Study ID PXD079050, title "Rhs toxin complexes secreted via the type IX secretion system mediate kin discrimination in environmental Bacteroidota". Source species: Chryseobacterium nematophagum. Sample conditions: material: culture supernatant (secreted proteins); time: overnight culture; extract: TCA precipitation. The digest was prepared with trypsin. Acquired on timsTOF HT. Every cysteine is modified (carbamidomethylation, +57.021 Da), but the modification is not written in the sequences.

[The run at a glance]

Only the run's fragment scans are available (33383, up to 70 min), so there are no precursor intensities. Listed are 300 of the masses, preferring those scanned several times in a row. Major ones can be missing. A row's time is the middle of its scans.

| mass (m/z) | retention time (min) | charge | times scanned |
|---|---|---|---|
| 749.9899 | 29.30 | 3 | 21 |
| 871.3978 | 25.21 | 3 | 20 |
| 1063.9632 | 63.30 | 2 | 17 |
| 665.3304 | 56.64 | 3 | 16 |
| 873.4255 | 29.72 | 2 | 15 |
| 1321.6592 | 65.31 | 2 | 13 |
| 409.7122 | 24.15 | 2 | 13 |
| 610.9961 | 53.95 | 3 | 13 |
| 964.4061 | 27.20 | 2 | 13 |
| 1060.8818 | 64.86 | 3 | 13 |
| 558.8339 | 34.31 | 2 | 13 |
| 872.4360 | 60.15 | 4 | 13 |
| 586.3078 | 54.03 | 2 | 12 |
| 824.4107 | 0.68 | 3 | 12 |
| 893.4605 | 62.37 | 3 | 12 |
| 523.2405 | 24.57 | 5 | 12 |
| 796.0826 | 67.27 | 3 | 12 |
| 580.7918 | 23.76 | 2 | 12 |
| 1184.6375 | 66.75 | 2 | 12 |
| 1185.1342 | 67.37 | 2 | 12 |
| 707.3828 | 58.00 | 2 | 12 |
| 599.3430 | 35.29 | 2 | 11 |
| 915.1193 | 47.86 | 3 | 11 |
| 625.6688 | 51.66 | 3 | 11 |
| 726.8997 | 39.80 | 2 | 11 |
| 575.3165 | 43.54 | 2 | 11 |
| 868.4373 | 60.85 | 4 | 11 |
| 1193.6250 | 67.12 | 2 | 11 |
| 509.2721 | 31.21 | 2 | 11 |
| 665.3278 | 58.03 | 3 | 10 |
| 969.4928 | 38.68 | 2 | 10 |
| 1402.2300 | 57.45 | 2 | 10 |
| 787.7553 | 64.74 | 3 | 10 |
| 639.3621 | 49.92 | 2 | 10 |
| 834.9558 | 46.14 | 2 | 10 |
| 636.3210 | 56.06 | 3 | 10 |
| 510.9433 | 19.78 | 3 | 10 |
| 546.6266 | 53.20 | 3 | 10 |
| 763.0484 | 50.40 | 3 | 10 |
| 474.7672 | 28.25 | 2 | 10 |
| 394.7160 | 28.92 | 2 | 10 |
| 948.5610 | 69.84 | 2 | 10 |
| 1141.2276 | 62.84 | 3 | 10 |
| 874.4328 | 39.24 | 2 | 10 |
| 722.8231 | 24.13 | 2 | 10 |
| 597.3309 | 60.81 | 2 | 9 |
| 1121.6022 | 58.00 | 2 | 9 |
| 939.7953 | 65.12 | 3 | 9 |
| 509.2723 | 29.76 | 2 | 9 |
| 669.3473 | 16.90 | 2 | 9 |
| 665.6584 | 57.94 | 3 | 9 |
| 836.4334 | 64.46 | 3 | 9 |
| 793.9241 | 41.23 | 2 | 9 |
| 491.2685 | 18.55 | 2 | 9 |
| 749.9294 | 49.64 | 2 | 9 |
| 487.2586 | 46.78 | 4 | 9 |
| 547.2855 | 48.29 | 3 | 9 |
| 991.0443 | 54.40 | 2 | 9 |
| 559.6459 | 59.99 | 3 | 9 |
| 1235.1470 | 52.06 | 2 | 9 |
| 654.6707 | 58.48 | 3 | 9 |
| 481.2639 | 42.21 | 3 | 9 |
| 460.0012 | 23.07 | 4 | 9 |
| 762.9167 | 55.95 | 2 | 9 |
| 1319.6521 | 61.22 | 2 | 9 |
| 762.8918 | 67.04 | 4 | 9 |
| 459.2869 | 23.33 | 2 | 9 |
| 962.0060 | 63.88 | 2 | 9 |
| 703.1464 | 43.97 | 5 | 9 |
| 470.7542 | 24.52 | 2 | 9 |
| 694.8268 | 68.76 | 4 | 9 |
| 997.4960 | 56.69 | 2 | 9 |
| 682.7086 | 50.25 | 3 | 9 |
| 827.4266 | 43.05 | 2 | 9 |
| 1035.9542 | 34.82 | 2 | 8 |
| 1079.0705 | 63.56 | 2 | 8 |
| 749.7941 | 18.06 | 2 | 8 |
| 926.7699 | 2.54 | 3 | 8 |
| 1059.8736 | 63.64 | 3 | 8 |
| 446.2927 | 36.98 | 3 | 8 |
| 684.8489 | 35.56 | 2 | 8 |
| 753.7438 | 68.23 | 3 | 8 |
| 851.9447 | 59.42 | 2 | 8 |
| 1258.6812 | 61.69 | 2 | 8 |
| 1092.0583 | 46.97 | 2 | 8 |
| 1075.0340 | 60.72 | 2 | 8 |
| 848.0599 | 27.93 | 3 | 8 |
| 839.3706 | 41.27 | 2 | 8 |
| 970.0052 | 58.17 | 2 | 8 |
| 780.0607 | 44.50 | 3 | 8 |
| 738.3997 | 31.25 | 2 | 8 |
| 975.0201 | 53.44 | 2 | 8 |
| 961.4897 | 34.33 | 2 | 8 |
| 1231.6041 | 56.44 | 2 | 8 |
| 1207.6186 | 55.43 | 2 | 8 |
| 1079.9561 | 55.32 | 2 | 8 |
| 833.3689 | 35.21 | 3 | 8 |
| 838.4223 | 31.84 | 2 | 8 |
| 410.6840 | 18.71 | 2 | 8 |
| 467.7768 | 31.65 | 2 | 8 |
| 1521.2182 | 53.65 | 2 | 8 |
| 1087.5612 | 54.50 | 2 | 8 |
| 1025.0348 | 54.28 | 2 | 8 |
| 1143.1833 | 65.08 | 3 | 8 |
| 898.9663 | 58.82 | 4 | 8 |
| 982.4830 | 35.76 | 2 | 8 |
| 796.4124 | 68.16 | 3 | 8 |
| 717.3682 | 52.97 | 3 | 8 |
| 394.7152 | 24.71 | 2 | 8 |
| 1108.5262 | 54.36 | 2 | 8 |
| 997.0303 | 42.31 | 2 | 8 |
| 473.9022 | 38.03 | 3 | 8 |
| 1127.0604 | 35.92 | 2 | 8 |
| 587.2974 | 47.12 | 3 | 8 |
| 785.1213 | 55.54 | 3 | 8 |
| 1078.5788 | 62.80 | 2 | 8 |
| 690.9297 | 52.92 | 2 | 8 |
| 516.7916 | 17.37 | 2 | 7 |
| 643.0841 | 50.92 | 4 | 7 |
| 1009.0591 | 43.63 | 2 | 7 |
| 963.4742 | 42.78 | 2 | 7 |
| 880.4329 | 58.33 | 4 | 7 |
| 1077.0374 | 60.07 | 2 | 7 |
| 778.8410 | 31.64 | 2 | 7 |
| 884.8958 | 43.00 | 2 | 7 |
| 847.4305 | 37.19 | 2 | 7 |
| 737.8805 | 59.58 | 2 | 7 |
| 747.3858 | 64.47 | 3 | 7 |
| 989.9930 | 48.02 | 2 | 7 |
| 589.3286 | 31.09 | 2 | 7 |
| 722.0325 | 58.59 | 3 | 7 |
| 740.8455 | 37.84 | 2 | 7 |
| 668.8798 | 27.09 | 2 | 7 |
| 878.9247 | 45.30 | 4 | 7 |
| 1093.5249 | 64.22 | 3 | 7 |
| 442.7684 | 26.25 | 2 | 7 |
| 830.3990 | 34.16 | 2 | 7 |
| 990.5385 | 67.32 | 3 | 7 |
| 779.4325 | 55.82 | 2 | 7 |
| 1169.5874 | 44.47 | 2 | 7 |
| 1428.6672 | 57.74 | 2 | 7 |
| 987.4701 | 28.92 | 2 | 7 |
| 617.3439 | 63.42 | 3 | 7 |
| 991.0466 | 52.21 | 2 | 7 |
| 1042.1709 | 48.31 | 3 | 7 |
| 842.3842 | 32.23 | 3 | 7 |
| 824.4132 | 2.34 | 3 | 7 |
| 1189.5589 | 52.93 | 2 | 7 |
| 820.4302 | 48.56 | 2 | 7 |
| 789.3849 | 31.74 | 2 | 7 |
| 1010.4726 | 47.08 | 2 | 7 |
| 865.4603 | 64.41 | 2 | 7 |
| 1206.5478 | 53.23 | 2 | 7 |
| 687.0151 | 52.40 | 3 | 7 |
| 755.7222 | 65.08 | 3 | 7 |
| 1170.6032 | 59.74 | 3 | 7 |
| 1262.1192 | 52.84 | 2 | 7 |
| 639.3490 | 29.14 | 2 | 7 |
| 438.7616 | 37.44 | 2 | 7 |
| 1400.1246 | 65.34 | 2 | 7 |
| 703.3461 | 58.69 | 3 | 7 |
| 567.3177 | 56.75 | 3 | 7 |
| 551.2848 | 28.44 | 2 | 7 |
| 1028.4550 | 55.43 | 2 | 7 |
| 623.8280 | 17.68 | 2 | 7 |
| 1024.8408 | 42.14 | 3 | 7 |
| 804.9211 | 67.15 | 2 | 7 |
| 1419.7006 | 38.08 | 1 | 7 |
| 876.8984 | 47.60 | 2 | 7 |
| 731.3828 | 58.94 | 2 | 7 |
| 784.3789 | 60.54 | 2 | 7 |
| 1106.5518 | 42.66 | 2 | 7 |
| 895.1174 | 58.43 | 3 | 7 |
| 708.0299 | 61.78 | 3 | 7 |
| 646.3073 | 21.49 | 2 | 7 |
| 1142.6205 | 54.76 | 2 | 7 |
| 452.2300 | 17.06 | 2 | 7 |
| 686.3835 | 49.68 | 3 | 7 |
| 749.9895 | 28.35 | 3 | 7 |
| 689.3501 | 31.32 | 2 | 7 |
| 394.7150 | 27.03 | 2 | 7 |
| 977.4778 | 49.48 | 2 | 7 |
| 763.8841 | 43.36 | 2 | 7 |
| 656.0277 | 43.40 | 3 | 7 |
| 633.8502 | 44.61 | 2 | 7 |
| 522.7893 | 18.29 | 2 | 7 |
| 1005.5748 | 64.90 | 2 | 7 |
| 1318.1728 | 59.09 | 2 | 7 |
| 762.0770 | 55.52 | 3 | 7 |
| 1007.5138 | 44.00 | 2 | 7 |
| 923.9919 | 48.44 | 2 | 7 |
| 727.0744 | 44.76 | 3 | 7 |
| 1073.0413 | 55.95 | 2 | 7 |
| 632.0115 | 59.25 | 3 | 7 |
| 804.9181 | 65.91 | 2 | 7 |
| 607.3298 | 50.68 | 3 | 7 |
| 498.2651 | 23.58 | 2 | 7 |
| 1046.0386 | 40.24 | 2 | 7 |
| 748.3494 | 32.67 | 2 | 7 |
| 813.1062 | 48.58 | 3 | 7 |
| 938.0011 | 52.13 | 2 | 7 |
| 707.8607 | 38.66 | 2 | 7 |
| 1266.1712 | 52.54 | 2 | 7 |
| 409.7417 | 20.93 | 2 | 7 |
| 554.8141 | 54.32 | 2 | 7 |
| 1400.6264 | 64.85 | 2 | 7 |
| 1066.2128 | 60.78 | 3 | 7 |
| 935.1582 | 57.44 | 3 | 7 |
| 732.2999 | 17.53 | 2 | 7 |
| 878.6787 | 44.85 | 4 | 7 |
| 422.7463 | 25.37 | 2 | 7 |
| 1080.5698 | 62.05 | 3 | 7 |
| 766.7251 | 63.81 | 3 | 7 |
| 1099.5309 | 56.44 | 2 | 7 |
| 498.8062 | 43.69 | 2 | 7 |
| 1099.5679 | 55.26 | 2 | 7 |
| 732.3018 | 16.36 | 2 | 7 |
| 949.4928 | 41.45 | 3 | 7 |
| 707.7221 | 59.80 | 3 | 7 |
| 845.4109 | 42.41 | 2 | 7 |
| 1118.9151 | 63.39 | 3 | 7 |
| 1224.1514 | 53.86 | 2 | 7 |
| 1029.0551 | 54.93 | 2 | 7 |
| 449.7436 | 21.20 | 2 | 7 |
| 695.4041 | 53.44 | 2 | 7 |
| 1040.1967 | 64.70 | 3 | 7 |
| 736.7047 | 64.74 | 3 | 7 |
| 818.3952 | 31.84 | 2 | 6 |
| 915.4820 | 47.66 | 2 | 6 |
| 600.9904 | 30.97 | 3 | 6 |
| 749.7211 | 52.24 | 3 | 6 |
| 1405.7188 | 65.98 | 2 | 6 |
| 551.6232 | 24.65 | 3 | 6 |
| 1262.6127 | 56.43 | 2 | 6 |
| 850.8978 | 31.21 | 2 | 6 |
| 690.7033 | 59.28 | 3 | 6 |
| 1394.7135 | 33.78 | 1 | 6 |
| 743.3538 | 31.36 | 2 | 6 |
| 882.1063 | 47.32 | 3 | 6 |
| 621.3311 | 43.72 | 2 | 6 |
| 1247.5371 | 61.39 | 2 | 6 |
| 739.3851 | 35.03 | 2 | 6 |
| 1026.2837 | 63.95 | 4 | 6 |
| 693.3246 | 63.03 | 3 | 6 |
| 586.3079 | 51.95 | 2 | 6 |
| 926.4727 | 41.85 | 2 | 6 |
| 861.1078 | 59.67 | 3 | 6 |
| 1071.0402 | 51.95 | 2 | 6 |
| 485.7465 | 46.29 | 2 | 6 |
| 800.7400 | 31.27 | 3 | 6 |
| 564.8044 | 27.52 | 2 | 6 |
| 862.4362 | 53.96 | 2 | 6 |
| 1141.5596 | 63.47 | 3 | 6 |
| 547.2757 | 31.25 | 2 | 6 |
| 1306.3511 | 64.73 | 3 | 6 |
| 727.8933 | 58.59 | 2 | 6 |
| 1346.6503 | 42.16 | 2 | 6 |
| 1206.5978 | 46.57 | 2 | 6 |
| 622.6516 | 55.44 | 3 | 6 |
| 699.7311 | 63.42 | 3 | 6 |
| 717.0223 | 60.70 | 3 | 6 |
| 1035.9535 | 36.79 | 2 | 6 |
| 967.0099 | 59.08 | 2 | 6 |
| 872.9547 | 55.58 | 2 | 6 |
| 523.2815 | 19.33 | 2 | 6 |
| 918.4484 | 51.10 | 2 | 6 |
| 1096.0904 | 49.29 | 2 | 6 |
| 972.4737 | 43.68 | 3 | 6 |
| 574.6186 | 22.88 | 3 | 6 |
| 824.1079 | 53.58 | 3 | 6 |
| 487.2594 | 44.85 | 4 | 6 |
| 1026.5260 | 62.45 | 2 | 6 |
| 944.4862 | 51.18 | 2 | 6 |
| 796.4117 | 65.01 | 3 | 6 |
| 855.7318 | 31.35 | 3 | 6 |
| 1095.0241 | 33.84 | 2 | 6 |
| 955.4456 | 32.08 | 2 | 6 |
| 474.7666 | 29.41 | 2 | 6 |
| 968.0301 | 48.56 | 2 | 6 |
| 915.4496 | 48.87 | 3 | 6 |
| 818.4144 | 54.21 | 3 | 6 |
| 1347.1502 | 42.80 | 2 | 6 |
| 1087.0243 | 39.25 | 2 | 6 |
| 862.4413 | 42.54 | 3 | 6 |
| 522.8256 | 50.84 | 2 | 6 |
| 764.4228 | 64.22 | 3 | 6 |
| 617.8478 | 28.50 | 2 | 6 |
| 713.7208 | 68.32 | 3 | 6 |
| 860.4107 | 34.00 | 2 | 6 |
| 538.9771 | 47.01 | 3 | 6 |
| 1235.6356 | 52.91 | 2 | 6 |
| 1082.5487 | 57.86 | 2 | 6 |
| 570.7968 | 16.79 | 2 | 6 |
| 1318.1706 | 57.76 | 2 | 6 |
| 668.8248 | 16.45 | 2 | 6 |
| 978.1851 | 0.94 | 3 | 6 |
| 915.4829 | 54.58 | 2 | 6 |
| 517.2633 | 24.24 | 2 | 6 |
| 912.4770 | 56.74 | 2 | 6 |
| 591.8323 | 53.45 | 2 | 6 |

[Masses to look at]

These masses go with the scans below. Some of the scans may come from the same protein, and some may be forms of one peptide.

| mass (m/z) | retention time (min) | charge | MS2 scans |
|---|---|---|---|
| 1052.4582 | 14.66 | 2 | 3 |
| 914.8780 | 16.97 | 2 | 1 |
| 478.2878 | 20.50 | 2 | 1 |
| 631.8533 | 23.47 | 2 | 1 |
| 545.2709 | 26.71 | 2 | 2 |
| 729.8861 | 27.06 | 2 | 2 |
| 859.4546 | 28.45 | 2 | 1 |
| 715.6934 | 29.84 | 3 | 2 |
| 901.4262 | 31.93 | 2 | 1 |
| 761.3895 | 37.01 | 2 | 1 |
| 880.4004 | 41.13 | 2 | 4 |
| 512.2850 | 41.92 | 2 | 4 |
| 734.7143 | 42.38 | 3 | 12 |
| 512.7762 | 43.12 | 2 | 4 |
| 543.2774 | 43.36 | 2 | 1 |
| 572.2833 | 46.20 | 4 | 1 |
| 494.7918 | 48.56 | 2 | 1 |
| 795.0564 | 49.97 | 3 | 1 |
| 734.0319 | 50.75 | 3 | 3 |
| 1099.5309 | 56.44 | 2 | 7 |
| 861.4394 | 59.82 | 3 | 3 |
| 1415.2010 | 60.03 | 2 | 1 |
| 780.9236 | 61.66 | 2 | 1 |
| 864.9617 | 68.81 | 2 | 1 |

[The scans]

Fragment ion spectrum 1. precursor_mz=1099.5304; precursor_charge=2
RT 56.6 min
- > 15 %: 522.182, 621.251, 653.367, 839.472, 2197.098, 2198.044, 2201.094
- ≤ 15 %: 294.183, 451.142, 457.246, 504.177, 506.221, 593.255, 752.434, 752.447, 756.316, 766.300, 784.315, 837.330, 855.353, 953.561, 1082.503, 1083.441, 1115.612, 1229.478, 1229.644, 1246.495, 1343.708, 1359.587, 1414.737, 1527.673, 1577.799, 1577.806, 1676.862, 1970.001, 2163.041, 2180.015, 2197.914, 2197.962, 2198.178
Best candidate: DGYDAVYANNYLSVPVYFK, 0.99
Peak identities:
ion	m/z
y2	294.183
y3	457.246
y5	653.367
y6	752.434
y7	839.472
y9	1115.612
y10	1229.644
y11	1343.708
y12	1414.737
y13	1577.799
y14	1676.862
b4	451.142
b5	522.182
b6	621.251
b7	784.315
b8	855.353
b10	1083.441
b11	1246.495
b12	1359.587
b5-18	504.177
b7-18	766.300
b11-17	1229.478
b14-18	1527.673
a6	593.255
a7	756.316
precursor	2198.044

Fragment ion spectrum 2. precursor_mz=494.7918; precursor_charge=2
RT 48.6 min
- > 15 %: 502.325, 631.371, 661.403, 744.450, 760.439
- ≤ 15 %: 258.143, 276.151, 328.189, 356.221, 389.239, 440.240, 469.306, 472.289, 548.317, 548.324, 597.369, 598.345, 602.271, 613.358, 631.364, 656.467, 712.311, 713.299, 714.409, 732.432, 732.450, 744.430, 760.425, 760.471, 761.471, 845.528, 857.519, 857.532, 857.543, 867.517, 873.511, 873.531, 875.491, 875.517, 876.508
Best candidate: MILELLEK, 0.99
Peak identities:
ion	m/z
y3	389.239
y4	502.325
y5	631.364
y6	744.450
y7	857.532
y2-18	258.143
y5-18	613.358

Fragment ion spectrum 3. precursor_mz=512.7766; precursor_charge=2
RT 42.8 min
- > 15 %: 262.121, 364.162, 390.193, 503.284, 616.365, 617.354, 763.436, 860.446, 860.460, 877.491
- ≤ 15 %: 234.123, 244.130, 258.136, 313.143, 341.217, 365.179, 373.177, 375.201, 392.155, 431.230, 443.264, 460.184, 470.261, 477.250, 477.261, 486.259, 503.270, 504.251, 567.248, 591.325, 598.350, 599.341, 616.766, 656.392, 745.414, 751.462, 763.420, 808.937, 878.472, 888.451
Best candidate: FNFLLNQ(+0.98)K, 0.95
Peak identities:
ion	m/z
y3	390.193
y4	503.284
y5	616.365
y6	763.436
y7	877.491
b2	262.121
y3-17	373.177
y4-17	486.259
y5-17	599.341
b3-17	392.155
b4-18	504.251
b5-18	617.354
b7-18	860.446
a2	234.123
LLN internal	341.217
NFL internal	375.201
LLNQ(+0.98) internal	470.261

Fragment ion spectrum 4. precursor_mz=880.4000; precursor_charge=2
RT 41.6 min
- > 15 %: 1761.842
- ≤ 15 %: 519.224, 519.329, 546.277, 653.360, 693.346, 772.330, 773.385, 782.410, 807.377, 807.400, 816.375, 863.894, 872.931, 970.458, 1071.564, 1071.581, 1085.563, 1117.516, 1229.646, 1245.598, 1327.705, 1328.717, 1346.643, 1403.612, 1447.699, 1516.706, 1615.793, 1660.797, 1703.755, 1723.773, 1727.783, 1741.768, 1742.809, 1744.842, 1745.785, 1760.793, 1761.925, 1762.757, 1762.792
Best candidate: ENIDGNFYNFSFHR, 0.90
Peak identities:
ion	m/z
y4	546.277
y5	693.346
y6	807.400
y7	970.458
y8	1117.516
y11	1403.612
y12	1516.706
b7-18	772.330

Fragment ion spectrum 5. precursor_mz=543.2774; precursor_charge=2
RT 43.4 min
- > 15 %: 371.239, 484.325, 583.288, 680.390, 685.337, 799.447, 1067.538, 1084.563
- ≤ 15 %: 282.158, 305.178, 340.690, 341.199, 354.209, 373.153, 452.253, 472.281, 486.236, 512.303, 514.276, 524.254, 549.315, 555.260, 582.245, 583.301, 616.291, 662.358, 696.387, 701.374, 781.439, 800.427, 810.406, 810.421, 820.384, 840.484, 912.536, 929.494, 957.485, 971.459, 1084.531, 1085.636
Best candidate: QFNLMFGTK, 0.99
Peak identities:
ion	m/z
y3	305.178
y4	452.253
y5	583.288
y6	696.387
y7	810.421
y8	957.485
b3-17	373.153
b4-17	486.236
b5-18	616.291
b7-18	820.384

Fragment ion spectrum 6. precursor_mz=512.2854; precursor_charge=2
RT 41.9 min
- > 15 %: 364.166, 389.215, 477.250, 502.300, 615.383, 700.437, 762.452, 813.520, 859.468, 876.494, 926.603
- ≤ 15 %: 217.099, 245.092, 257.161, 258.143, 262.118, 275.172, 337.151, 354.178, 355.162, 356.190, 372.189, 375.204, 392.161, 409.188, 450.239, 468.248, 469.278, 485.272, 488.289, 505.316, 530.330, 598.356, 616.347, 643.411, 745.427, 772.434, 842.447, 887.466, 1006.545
Relative to scan 3, this peptide measures about 0.98 Da lighter. Shared peaks include that scan's b2. Moved by the same mass: that scan's y3 to 389.215, y4 to 502.300, y5 to 615.383, y6 to 762.452, y7 to 876.494.
Best candidate: FNFLLNQK, 0.99
Peak identities:
ion	m/z
y2	275.172
y3	389.215
y4	502.300
y5	615.383
y6	762.452
y7	876.494
b2	262.118
b3	409.188
y2-18	257.161
y2-17	258.143
y3-17	372.189
y4-17	485.272
y5-17	598.356
y6-17	745.427
y7-17	859.468
b2-17	245.092
b3-17	392.161
NFL internal	375.204
LLNQ internal	469.278
NFLL internal	488.289

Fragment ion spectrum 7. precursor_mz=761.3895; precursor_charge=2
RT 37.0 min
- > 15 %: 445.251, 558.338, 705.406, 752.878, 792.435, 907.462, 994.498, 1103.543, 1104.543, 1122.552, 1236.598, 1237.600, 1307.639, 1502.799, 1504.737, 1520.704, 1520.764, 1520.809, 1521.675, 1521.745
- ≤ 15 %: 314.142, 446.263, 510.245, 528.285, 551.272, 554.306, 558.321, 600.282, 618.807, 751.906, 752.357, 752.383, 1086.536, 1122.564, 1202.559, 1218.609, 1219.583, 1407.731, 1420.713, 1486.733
Best candidate: TLANQSDSFLGNVR, 0.99
Peak identities:
ion	m/z
y4	445.251
y5	558.338
y6	705.406
y7	792.435
y8	907.462
y9	994.498
y10	1122.552
y11	1236.598
y11(2+)	618.807
y12	1307.639
y13	1420.713
b5	528.285
y10-18	1104.543
y11-17	1219.583
precursor-18(2+)	752.383
precursor-17(2+)	752.878
y11 isotope	1237.600

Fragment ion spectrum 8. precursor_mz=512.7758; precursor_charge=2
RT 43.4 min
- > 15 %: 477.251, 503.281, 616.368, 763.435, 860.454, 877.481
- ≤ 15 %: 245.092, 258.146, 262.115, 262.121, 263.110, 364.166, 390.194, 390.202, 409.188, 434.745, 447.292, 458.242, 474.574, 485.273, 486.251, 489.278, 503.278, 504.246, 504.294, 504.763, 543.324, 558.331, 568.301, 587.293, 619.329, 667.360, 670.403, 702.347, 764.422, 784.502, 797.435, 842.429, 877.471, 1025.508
The same precursor as scan 3. Recurring here: scan 3's b2, y3, y4, y5, y6 and y7.
Best candidate: FNFLLNQ(+0.98)K, 0.70; alternatively FNFLLN(+0.98)QK, 0.25
Positional isomers that this scan does not fully resolve.
Peak identities (top candidate):
ion	m/z
y3	390.202
y4	503.281
y5	616.368
y6	763.435
y7	877.481
b2	262.121
b3	409.188
y2-18	258.146
y4-18	485.273
y4-17	486.251
y7-17	860.454
b2-17	245.092

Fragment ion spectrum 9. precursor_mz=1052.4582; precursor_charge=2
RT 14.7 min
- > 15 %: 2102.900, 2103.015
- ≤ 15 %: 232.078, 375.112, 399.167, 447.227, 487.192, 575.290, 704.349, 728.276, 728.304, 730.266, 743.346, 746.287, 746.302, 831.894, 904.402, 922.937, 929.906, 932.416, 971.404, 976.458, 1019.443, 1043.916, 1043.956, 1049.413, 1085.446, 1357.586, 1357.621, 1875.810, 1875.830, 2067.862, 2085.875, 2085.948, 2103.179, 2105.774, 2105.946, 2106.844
Best candidate: NNTSNSQPQNN(+0.98)SNQQQSGR, 0.55; alternatively NNTSNSQPQNNSNQ(+0.98)QQSGR, 0.15; alternatively NNTSNSQPQNNSN(+0.98)QQQSGR, 0.10; alternatively NNTSNSQPQNNSNQQQSGR isolated at M+1, 0.05; alternatively anything else, 0.15
Peak identities (top candidate):
ion	m/z
y4	447.227
y5	575.290
y8	904.402
y9	1019.443
y17	1875.810
b7	746.302
b9	971.404
b10	1085.446
y17-17(2+)	929.906
b4-18	399.167
b7-18	728.304
precursor-17(2+)	1043.916

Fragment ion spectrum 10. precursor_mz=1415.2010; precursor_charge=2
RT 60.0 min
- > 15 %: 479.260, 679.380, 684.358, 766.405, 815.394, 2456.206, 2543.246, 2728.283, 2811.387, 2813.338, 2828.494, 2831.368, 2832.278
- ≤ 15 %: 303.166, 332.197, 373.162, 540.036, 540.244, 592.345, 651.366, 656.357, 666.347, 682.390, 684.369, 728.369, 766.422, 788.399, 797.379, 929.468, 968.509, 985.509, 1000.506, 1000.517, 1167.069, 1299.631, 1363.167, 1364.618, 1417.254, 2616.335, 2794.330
Best candidate: no reliable match
A peptide near this m/z would explain some peaks: DVASPTIMGLDSNNLSNVAYSSIFANK, 2+, precursor 1414.70. Ions: y4 479.260, y5 592.345, y6 679.380, b7 684.358, y7 766.405, b8 815.394, y8 929.468, b10 985.509, y9 1000.506, y23 2456.206, y24 2543.246

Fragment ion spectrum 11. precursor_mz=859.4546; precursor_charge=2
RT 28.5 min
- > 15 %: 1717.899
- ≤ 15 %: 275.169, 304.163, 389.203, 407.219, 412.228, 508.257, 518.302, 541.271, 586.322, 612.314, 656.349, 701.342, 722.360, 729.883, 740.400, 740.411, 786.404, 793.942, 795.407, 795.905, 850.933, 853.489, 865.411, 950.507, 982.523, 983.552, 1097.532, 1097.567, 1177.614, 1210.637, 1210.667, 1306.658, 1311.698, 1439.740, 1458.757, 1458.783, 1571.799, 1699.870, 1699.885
Best candidate: MKFTIDEIKAEHQK, 0.99
Peak identities:
ion	m/z
y2	275.169
y3	412.228
y4	541.271
y5	612.314
y6	740.400
y7	853.489
y8	982.523
y9	1097.567
y10	1210.637
y11	1311.698
y11(2+)	656.349
y12	1458.757
y12(2+)	729.883
y13(2+)	793.942
b3	407.219
b4	508.257
b7	865.411
b10	1177.614
b11	1306.658
b12(2+)	722.360
b13	1571.799
b13(2+)	786.404
b3-18	389.203
precursor-17(2+)	850.933
precursor	1717.899

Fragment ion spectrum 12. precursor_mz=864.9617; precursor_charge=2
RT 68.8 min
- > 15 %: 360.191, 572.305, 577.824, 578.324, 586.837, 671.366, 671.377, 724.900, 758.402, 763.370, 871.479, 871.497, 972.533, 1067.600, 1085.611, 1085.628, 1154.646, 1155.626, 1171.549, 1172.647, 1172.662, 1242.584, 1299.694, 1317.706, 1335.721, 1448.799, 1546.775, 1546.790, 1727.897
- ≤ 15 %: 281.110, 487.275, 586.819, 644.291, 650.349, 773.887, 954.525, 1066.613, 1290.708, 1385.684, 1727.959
Best candidate: KSEQVVSLTLSYIFN(+0.98), 0.98
Peak identities:
ion	m/z
y2	281.110
y5	644.291
b5	572.305
b6	671.377
b7	758.402
b8	871.497
b9	972.533
b10	1085.628
b11	1172.647
b11(2+)	586.837
b12	1335.721
b13	1448.799
b13(2+)	724.900
b9-18	954.525
b10-18	1067.600
b11-18	1154.646
b11-17	1155.626
b11-18(2+)	577.824
b11-17(2+)	578.324
b12-18	1317.706

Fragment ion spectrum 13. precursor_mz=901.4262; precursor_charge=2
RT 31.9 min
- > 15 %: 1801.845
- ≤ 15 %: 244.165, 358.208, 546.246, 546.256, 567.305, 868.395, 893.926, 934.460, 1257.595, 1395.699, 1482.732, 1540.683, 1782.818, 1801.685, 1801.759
Best candidate: FGDSFDKAQFEATNPK, 0.90
Peak identities:
ion	m/z
y2	244.165
y3	358.208
y8	934.460
y10(2+)	567.305
y12	1395.699
y13	1482.732
b8	868.395
b14-18	1540.683
precursor	1801.845

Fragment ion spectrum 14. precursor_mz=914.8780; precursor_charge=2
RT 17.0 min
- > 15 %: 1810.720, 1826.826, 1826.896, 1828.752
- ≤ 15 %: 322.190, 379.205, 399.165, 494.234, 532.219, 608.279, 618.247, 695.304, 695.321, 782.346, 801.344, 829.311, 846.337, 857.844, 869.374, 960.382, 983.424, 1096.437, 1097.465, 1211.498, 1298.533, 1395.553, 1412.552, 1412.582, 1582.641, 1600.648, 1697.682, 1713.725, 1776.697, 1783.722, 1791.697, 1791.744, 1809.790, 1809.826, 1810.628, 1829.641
Best candidate: NNSTNSNNNSSSNN(+0.98)GFR, 0.98
Peak identities:
ion	m/z
y2	322.190
y3	379.205
y4	494.234
y5	608.279
y6	695.304
y7	782.346
y8	869.374
y9	983.424
y10	1097.465
y11	1211.498
y12	1298.533
y13	1412.582
y15	1600.648
y16(2+)	857.844
b6	618.247
b8	846.337
b9	960.382
y13-17	1395.553
y15-18	1582.641
y16-17	1697.682
b4-18	399.165
b8-17	829.311
precursor	1828.752

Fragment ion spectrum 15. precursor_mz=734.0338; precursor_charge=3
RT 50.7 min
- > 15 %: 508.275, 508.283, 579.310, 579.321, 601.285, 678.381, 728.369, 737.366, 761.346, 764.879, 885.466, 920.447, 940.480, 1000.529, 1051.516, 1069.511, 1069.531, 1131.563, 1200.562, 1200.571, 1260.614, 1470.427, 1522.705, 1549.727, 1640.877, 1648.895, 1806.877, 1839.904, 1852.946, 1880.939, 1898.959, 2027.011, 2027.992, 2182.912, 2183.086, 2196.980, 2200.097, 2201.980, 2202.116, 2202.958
Best candidate: IDEFHISNMLVNLLDNANK, 0.35; alternatively anything else, 0.65
Peak identities:
ion	m/z
y9	1000.529
b10	1200.571
b6-18	737.366
precursor-17(3+)	728.369
precursor	2200.097

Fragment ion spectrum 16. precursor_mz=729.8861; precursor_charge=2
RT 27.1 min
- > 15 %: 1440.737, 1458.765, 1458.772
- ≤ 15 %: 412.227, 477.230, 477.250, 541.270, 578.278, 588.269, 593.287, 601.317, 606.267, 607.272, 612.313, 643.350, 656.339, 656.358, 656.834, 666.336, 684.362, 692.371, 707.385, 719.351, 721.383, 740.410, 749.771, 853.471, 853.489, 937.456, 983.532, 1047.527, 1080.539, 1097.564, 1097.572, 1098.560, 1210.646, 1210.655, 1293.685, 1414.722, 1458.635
Against scan 11, the neutral mass is about 259.14 Da lighter. Recurring here: that scan's y3, y4, y5, y6, y7, y9, y10 and y11(2+). Shifted by that mass, divided by the ion's charge: scan 11's b7 to 606.267 (b5 here), b11 to 1047.527 (b9 here), b13(2+) to 656.834 (b11(2+) here).
Best candidate: FTIDEIKAEHQK, 0.99
Peak identities:
ion	m/z
y3	412.227
y4	541.270
y5	612.313
y6	740.410
y7	853.489
y9	1097.564
y10	1210.646
y11(2+)	656.358
b4	477.230
b5	606.267
b6	719.351
b9	1047.527
b11(2+)	656.834
y9-17	1080.539
y11-18	1293.685
b5-18	588.269
a5	578.278
precursor-17(2+)	721.383
precursor	1458.765
y9 isotope	1098.560

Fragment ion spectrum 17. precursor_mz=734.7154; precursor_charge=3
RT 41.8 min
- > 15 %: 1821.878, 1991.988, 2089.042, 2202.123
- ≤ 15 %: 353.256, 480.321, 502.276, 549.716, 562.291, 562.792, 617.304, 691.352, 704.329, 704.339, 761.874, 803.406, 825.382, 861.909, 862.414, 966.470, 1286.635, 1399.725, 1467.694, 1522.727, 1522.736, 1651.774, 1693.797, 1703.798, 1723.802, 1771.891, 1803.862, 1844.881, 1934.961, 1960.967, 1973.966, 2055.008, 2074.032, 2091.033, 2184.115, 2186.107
Best candidate: no peptide assigned

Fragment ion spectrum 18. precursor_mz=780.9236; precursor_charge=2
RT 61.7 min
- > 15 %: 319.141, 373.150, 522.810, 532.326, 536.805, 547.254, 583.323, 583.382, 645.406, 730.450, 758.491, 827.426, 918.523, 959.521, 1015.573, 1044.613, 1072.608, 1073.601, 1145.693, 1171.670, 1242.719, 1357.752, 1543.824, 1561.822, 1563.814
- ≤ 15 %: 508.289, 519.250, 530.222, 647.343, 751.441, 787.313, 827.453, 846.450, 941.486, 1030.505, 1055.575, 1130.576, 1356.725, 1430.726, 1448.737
Best candidate: IIDKIFNDIVANW, 0.99
Peak identities:
ion	m/z
y2	319.141
b5	583.382
b6	730.450
b8	959.521
b9	1072.608
b9(2+)	536.805
b10	1171.670
b11	1242.719
y3-17	373.150
y12-17	1430.726
b9-17	1055.575
a9	1044.613
Likely interfering peptide: IGFDNPCLLPIFR, 2+, precursor 781.42. Ions: y4 532.326, b5 547.254, y5 645.406, y6 758.491, y7 918.523, y8 1015.573, b9 1030.505, y12 1448.737

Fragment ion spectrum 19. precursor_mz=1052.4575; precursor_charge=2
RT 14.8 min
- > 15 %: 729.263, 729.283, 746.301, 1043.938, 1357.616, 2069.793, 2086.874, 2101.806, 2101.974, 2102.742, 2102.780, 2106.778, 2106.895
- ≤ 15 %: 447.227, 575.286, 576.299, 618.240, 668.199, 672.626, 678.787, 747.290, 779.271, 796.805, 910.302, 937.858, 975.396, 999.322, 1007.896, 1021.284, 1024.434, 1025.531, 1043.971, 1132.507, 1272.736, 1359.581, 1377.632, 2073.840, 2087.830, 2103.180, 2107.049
Best candidate: NNTSNSQ(+0.98)PQNNSNQQQSGR, 0.40; alternatively NNTSNSQPQNNSNQQQSGR isolated at M+1, 0.25; alternatively NNTSN(+0.98)SQPQNNSNQQQSGR, 0.05; alternatively NN(+0.98)TSNSQPQNNSNQQQSGR, 0.05; alternatively anything else, 0.25
Peak identities (top candidate):
ion	m/z
y4	447.227
y5	575.286
y10	1132.507
y12	1357.616
b6	618.240
b7	747.290
b7-18	729.283
precursor-17(2+)	1043.938

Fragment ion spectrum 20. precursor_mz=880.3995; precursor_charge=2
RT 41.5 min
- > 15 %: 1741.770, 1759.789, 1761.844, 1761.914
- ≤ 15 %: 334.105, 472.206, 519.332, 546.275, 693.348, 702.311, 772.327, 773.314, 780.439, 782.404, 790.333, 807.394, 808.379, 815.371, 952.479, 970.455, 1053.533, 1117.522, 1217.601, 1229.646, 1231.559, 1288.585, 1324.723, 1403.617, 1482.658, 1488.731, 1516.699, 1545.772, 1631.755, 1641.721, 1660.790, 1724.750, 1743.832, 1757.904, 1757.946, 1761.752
Same precursor as scan 4 and at about the same time. Shared peaks include scan 4's y4, y5, y6, y7, y8, y11 and y12.
Best candidate: ENIDGNFYNFSFHR, 0.99
Peak identities:
ion	m/z
y4	546.275
y5	693.348
y6	807.394
y7	970.455
y8	1117.522
y9	1231.559
y10	1288.585
y11	1403.617
y11(2+)	702.311
y12	1516.699
b4	472.206
b7	790.333
b7-18	772.327
b7-17	773.314
precursor	1759.789

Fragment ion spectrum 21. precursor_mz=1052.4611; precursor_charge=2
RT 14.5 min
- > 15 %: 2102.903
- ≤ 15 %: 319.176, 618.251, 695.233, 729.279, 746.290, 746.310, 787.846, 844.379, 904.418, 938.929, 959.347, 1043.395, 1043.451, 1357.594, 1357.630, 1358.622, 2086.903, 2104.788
Best candidate: NNTSNSQPQ(+0.98)NNSNQQQSGR, 0.25; alternatively NNTSNSQPQNN(+0.98)SNQQQSGR, 0.20; alternatively NNTSNSQPQN(+0.98)NSNQQQSGR, 0.15; alternatively NNTSNSQPQNNSNQQQSGR isolated at M+1, 0.10; alternatively anything else, 0.30
Peak identities (top candidate):
ion	m/z
y3	319.176
y8	904.418
y12	1358.622
y15(2+)	844.379
b6	618.251
b7	746.310
b7-17	729.279
precursor-18(2+)	1043.451

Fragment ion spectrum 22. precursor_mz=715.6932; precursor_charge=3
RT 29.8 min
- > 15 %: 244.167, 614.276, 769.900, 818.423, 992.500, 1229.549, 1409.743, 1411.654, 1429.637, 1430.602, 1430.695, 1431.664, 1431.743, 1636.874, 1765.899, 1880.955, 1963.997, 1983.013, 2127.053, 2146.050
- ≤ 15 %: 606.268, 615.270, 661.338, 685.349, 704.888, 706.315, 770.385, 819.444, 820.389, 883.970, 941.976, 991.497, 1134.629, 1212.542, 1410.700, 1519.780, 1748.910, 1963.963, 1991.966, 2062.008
Best candidate: unidentified

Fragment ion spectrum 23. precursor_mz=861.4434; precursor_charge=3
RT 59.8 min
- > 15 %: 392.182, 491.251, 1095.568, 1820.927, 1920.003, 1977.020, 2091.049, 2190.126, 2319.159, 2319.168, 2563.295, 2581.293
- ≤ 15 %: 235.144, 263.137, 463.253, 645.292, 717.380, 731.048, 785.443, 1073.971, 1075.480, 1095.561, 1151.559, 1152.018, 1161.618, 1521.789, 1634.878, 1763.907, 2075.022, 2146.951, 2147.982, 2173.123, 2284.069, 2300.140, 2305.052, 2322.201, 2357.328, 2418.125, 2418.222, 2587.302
Best candidate: unassigned
A peptide near this m/z would explain some peaks: YVEVNGVGEINEISDKLFAEVEK, 3+, precursor 861.11. Ions: b2 263.137, b3 392.182, b4 491.251, y13 1521.789, y15 1763.907, y16 1820.927, y17 1920.003, y18 1977.020, y19 2091.049, y20 2190.126, y21 2319.168

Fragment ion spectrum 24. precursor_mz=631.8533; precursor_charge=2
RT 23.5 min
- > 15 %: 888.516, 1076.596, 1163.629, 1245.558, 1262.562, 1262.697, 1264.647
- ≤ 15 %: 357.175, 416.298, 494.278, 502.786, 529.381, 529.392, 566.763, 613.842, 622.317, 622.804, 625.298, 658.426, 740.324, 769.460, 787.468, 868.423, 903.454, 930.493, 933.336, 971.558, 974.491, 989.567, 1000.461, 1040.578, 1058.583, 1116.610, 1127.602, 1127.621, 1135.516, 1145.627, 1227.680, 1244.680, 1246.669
Best candidate: VSSTTEEILRK, 0.99
Peak identities:
ion	m/z
y3	416.298
y4	529.381
y5	658.426
y6	787.468
y7	888.516
y8	989.567
y9	1076.596
y10	1163.629
y6-18	769.460
y8-18	971.558
y9-18	1058.583
y10-18	1145.627
b4-18	357.175
precursor	1262.697

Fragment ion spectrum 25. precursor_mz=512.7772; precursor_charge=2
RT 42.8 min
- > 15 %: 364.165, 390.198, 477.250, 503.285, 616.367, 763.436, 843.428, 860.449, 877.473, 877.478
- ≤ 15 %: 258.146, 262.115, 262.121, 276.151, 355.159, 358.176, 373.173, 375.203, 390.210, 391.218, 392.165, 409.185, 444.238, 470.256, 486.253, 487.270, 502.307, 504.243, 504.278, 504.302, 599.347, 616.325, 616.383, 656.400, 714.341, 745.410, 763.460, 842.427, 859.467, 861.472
The same precursor as scan 3 and at about the same time. The peaks in common include that scan's b2, y3, y4, y5, y6 and y7.
Best candidate: FNFLLNQ(+0.98)K, 0.98
Peak identities:
ion	m/z
y2	276.151
y3	390.198
y4	503.285
y5	616.367
y6	763.436
y7	877.478
b2	262.121
b3	409.185
y2-18	258.146
y3-17	373.173
y4-17	486.253
y5-17	599.347
y7-17	860.449
b3-17	392.165
NFL internal	375.203

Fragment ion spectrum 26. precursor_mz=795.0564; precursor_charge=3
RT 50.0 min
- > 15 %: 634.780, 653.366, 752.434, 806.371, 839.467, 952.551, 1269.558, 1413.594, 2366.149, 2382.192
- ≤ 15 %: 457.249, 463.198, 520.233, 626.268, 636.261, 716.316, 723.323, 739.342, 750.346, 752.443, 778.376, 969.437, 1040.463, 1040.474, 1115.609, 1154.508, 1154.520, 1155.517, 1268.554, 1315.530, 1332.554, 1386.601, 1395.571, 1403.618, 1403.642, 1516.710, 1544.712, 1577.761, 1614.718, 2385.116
Relative to scan 1, the neutral mass is about 185.10 Da heavier. Recurring here: that scan's y3, y5, y6, y7 and y9. Moved by the same mass: scan 1's b6 to 806.371 (b8 here), b7 to 969.437 (b9 here), b8 to 1040.463 (b10 here), b10 to 1268.554 (b12 here), b12 to 1544.712 (b14 here).
Best candidate: GKDGYDAVYANNYLSVPVYFK, 0.99
Peak identities:
ion	m/z
y3	457.249
y5	653.366
y6	752.434
y7	839.467
y8	952.551
y9	1115.609
b6	636.261
b8	806.371
b9	969.437
b10	1040.463
b11	1154.508
b12	1268.554
b12(2+)	634.780
b13(2+)	716.316
b14	1544.712
b12-17(2+)	626.268
b13-18	1413.594
b15-17	1614.718
a8	778.376
a14	1516.710
b11 isotope	1155.517

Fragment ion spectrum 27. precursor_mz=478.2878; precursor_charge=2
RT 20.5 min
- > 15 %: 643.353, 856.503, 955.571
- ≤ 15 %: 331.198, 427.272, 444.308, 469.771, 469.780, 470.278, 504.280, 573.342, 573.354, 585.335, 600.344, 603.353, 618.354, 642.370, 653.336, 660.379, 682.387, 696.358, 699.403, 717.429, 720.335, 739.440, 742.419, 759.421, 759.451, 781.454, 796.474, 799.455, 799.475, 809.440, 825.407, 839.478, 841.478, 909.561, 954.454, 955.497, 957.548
Best candidate: VPVSELRR, 0.99
Peak identities:
ion	m/z
y3	444.308
y4	573.342
y5	660.379
y6	759.451
y7	856.503
b7	781.454
y3-17	427.272
y5-18	642.370
y5-17	643.353
y6-17	742.419
y7-17	839.478
precursor-17(2+)	469.771
precursor	955.571
PVSELR internal	682.387

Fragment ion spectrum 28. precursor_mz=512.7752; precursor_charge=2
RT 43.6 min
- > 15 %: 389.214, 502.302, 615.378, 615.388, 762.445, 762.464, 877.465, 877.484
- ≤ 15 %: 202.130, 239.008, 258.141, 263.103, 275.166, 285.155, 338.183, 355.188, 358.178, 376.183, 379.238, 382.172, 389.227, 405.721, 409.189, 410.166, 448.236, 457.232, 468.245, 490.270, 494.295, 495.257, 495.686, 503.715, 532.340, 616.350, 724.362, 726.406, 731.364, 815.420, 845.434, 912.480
Compared with scan 6, the neutral mass is about 0.98 Da heavier. Recurring here: that scan's y2, y3, y4, y5 and y6. Shifted by that mass: scan 6's b2 to 263.103, b3 to 410.166, y7 to 877.484.
Best candidate: FN(+0.98)FLLNQK, 0.99
Peak identities:
ion	m/z
y2	275.166
y3	389.214
y4	502.302
y5	615.378
y6	762.445
y7	877.484
b2	263.103
b3	410.166
y2-17	258.141
a3	382.172
N(+0.98)FL internal	376.183

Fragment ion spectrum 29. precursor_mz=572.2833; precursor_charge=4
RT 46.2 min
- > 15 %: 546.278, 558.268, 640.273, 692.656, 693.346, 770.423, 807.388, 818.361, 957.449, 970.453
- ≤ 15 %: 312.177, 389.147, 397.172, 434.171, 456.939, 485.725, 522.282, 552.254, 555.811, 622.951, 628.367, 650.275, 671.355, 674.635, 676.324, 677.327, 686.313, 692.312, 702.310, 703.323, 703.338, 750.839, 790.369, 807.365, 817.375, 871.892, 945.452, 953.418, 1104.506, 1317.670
Compared with scan 4, this peptide measures about 526.32 Da heavier. Shared peaks include scan 4's y4, y5, y6 and y7.
Best candidate: LVWKENIDGNFYNFSFHR, 0.90
Peak identities:
ion	m/z
y2	312.177
y4	546.278
y5	693.346
y6	807.388
y7	970.453
y7(2+)	485.725
y11(2+)	702.310
b6	770.423
y5-17	676.324
y6-17	790.369
y7-17	953.418
y13-17(2+)	807.365
WKEN internal	558.268

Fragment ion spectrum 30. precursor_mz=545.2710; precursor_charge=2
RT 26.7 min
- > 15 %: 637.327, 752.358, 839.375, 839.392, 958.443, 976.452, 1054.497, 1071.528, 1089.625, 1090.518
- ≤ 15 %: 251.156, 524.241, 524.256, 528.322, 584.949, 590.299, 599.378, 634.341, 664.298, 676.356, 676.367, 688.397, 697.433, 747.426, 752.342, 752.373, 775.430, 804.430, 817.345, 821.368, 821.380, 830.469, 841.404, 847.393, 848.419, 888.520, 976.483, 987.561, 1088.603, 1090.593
Best candidate: LHSDLSFDR, 0.99
Peak identities:
ion	m/z
y4	524.241
y5	637.327
y6	752.358
y7	839.392
y8	976.452
y7-18	821.380
y8-18	958.443

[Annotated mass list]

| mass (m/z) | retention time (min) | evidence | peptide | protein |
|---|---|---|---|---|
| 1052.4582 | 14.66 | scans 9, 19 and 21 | NNTSNSQPQNN(+0.98)SNQQQSGR (modification uncertain) | Translation initiation factor IF-2 (A0A3M7LAM7) |
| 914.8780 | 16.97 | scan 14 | NNSTNSNNNSSSNN(+0.98)GFR | Translation initiation factor IF-2 (A0A3M7LAM7) |
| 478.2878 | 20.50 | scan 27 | VPVSELRR | glyQS |
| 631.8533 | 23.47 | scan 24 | VSSTTEEILRK | Toxic anion resistance protein (A0A3M7LAK5) |
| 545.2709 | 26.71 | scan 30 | LHSDLSFDR | Lipopolysaccharide-assembly (A0A3M7LD26) |
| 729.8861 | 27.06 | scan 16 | FTIDEIKAEHQK | DUF1398 domain-containing protein (A0A3M7LCE3) |
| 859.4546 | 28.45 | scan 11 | MKFTIDEIKAEHQK | DUF1398 domain-containing protein (A0A3M7LCE3) |
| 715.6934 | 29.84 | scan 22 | unassigned | - |
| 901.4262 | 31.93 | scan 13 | FGDSFDKAQFEATNPK | glyQS |
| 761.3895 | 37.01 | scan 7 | TLANQSDSFLGNVR | Toxic anion resistance protein (A0A3M7LAK5) |
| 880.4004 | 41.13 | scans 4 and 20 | ENIDGNFYNFSFHR | Lipocalin-like domain-containing protein (A0A3M7LBG4) |
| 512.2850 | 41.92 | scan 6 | FNFLLNQK | PorT family protein (A0A3M7L980) |
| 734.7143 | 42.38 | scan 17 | unassigned | - |
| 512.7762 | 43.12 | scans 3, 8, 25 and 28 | FN(+0.98)FLLNQK | PorT family protein (A0A3M7L980) |
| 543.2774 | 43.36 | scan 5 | QFNLMFGTK | glyQS |
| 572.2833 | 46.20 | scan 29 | LVWKENIDGNFYNFSFHR | Lipocalin-like domain-containing protein (A0A3M7LBG4) |
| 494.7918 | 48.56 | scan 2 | MILELLEK | Type III effector (A0A3M7L9J4) |
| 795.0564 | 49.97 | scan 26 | GKDGYDAVYANNYLSVPVYFK | PorT family protein (A0A3M7L980) |
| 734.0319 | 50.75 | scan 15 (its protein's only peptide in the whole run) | IDEFHISNMLVNLLDNANK (only a guess) | histidine kinase (A0A3M7LEJ2), if the peptide is right (rests on one peptide) |
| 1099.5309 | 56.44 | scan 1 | DGYDAVYANNYLSVPVYFK | PorT family protein (A0A3M7L980) |
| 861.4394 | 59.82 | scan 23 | unassigned | - |
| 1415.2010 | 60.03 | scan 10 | unassigned | - |
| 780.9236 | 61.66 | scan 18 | IIDKIFNDIVANW | Lipopolysaccharide-assembly (A0A3M7LD26) |
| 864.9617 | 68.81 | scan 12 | KSEQVVSLTLSYIFN(+0.98) | PorT family protein (A0A3M7L980) |

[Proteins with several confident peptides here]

- Scans 1, 3, 6, 8, 12, 25, 26 and 28: 4 peptides of PorT family protein (D1632_06770, A0A3M7L980). These scans cover residues 89-109, 127-134 and 208-222 of its 222 residues.
- Scans 4, 20 and 29: 2 peptides of Lipocalin-like domain-containing protein (D1632_10870, A0A3M7LBG4). These scans cover residues 113-130 of its 130 residues.
- Scans 5, 13 and 27: 3 peptides of Glycine--tRNA ligase (glyQS, A0A3M7TDB9). These scans cover residues 128-143, 194-202 and 491-498 of its 513 residues.
- Scans 7 and 24: 2 peptides of Toxic anion resistance protein (D1632_16015, A0A3M7LAK5). These scans cover residues 58-71 and 281-291 of its 362 residues.
- Scans 9, 14 and 19: 2 peptides of Translation initiation factor IF-2 (D1632_09330, A0A3M7LAM7). These scans cover residues 133-149 and 218-236 of its 239 residues. Scan 21 may belong here too.
- Scans 11 and 16: 2 peptides of DUF1398 domain-containing protein (D1632_08870, A0A3M7LCE3). These scans cover residues 1-14 of its 131 residues.
- Scans 18 and 30: 2 peptides of Lipopolysaccharide-assembly (D1632_01320, A0A3M7LD26). These scans cover residues 133-141 and 170-182 of its 182 residues.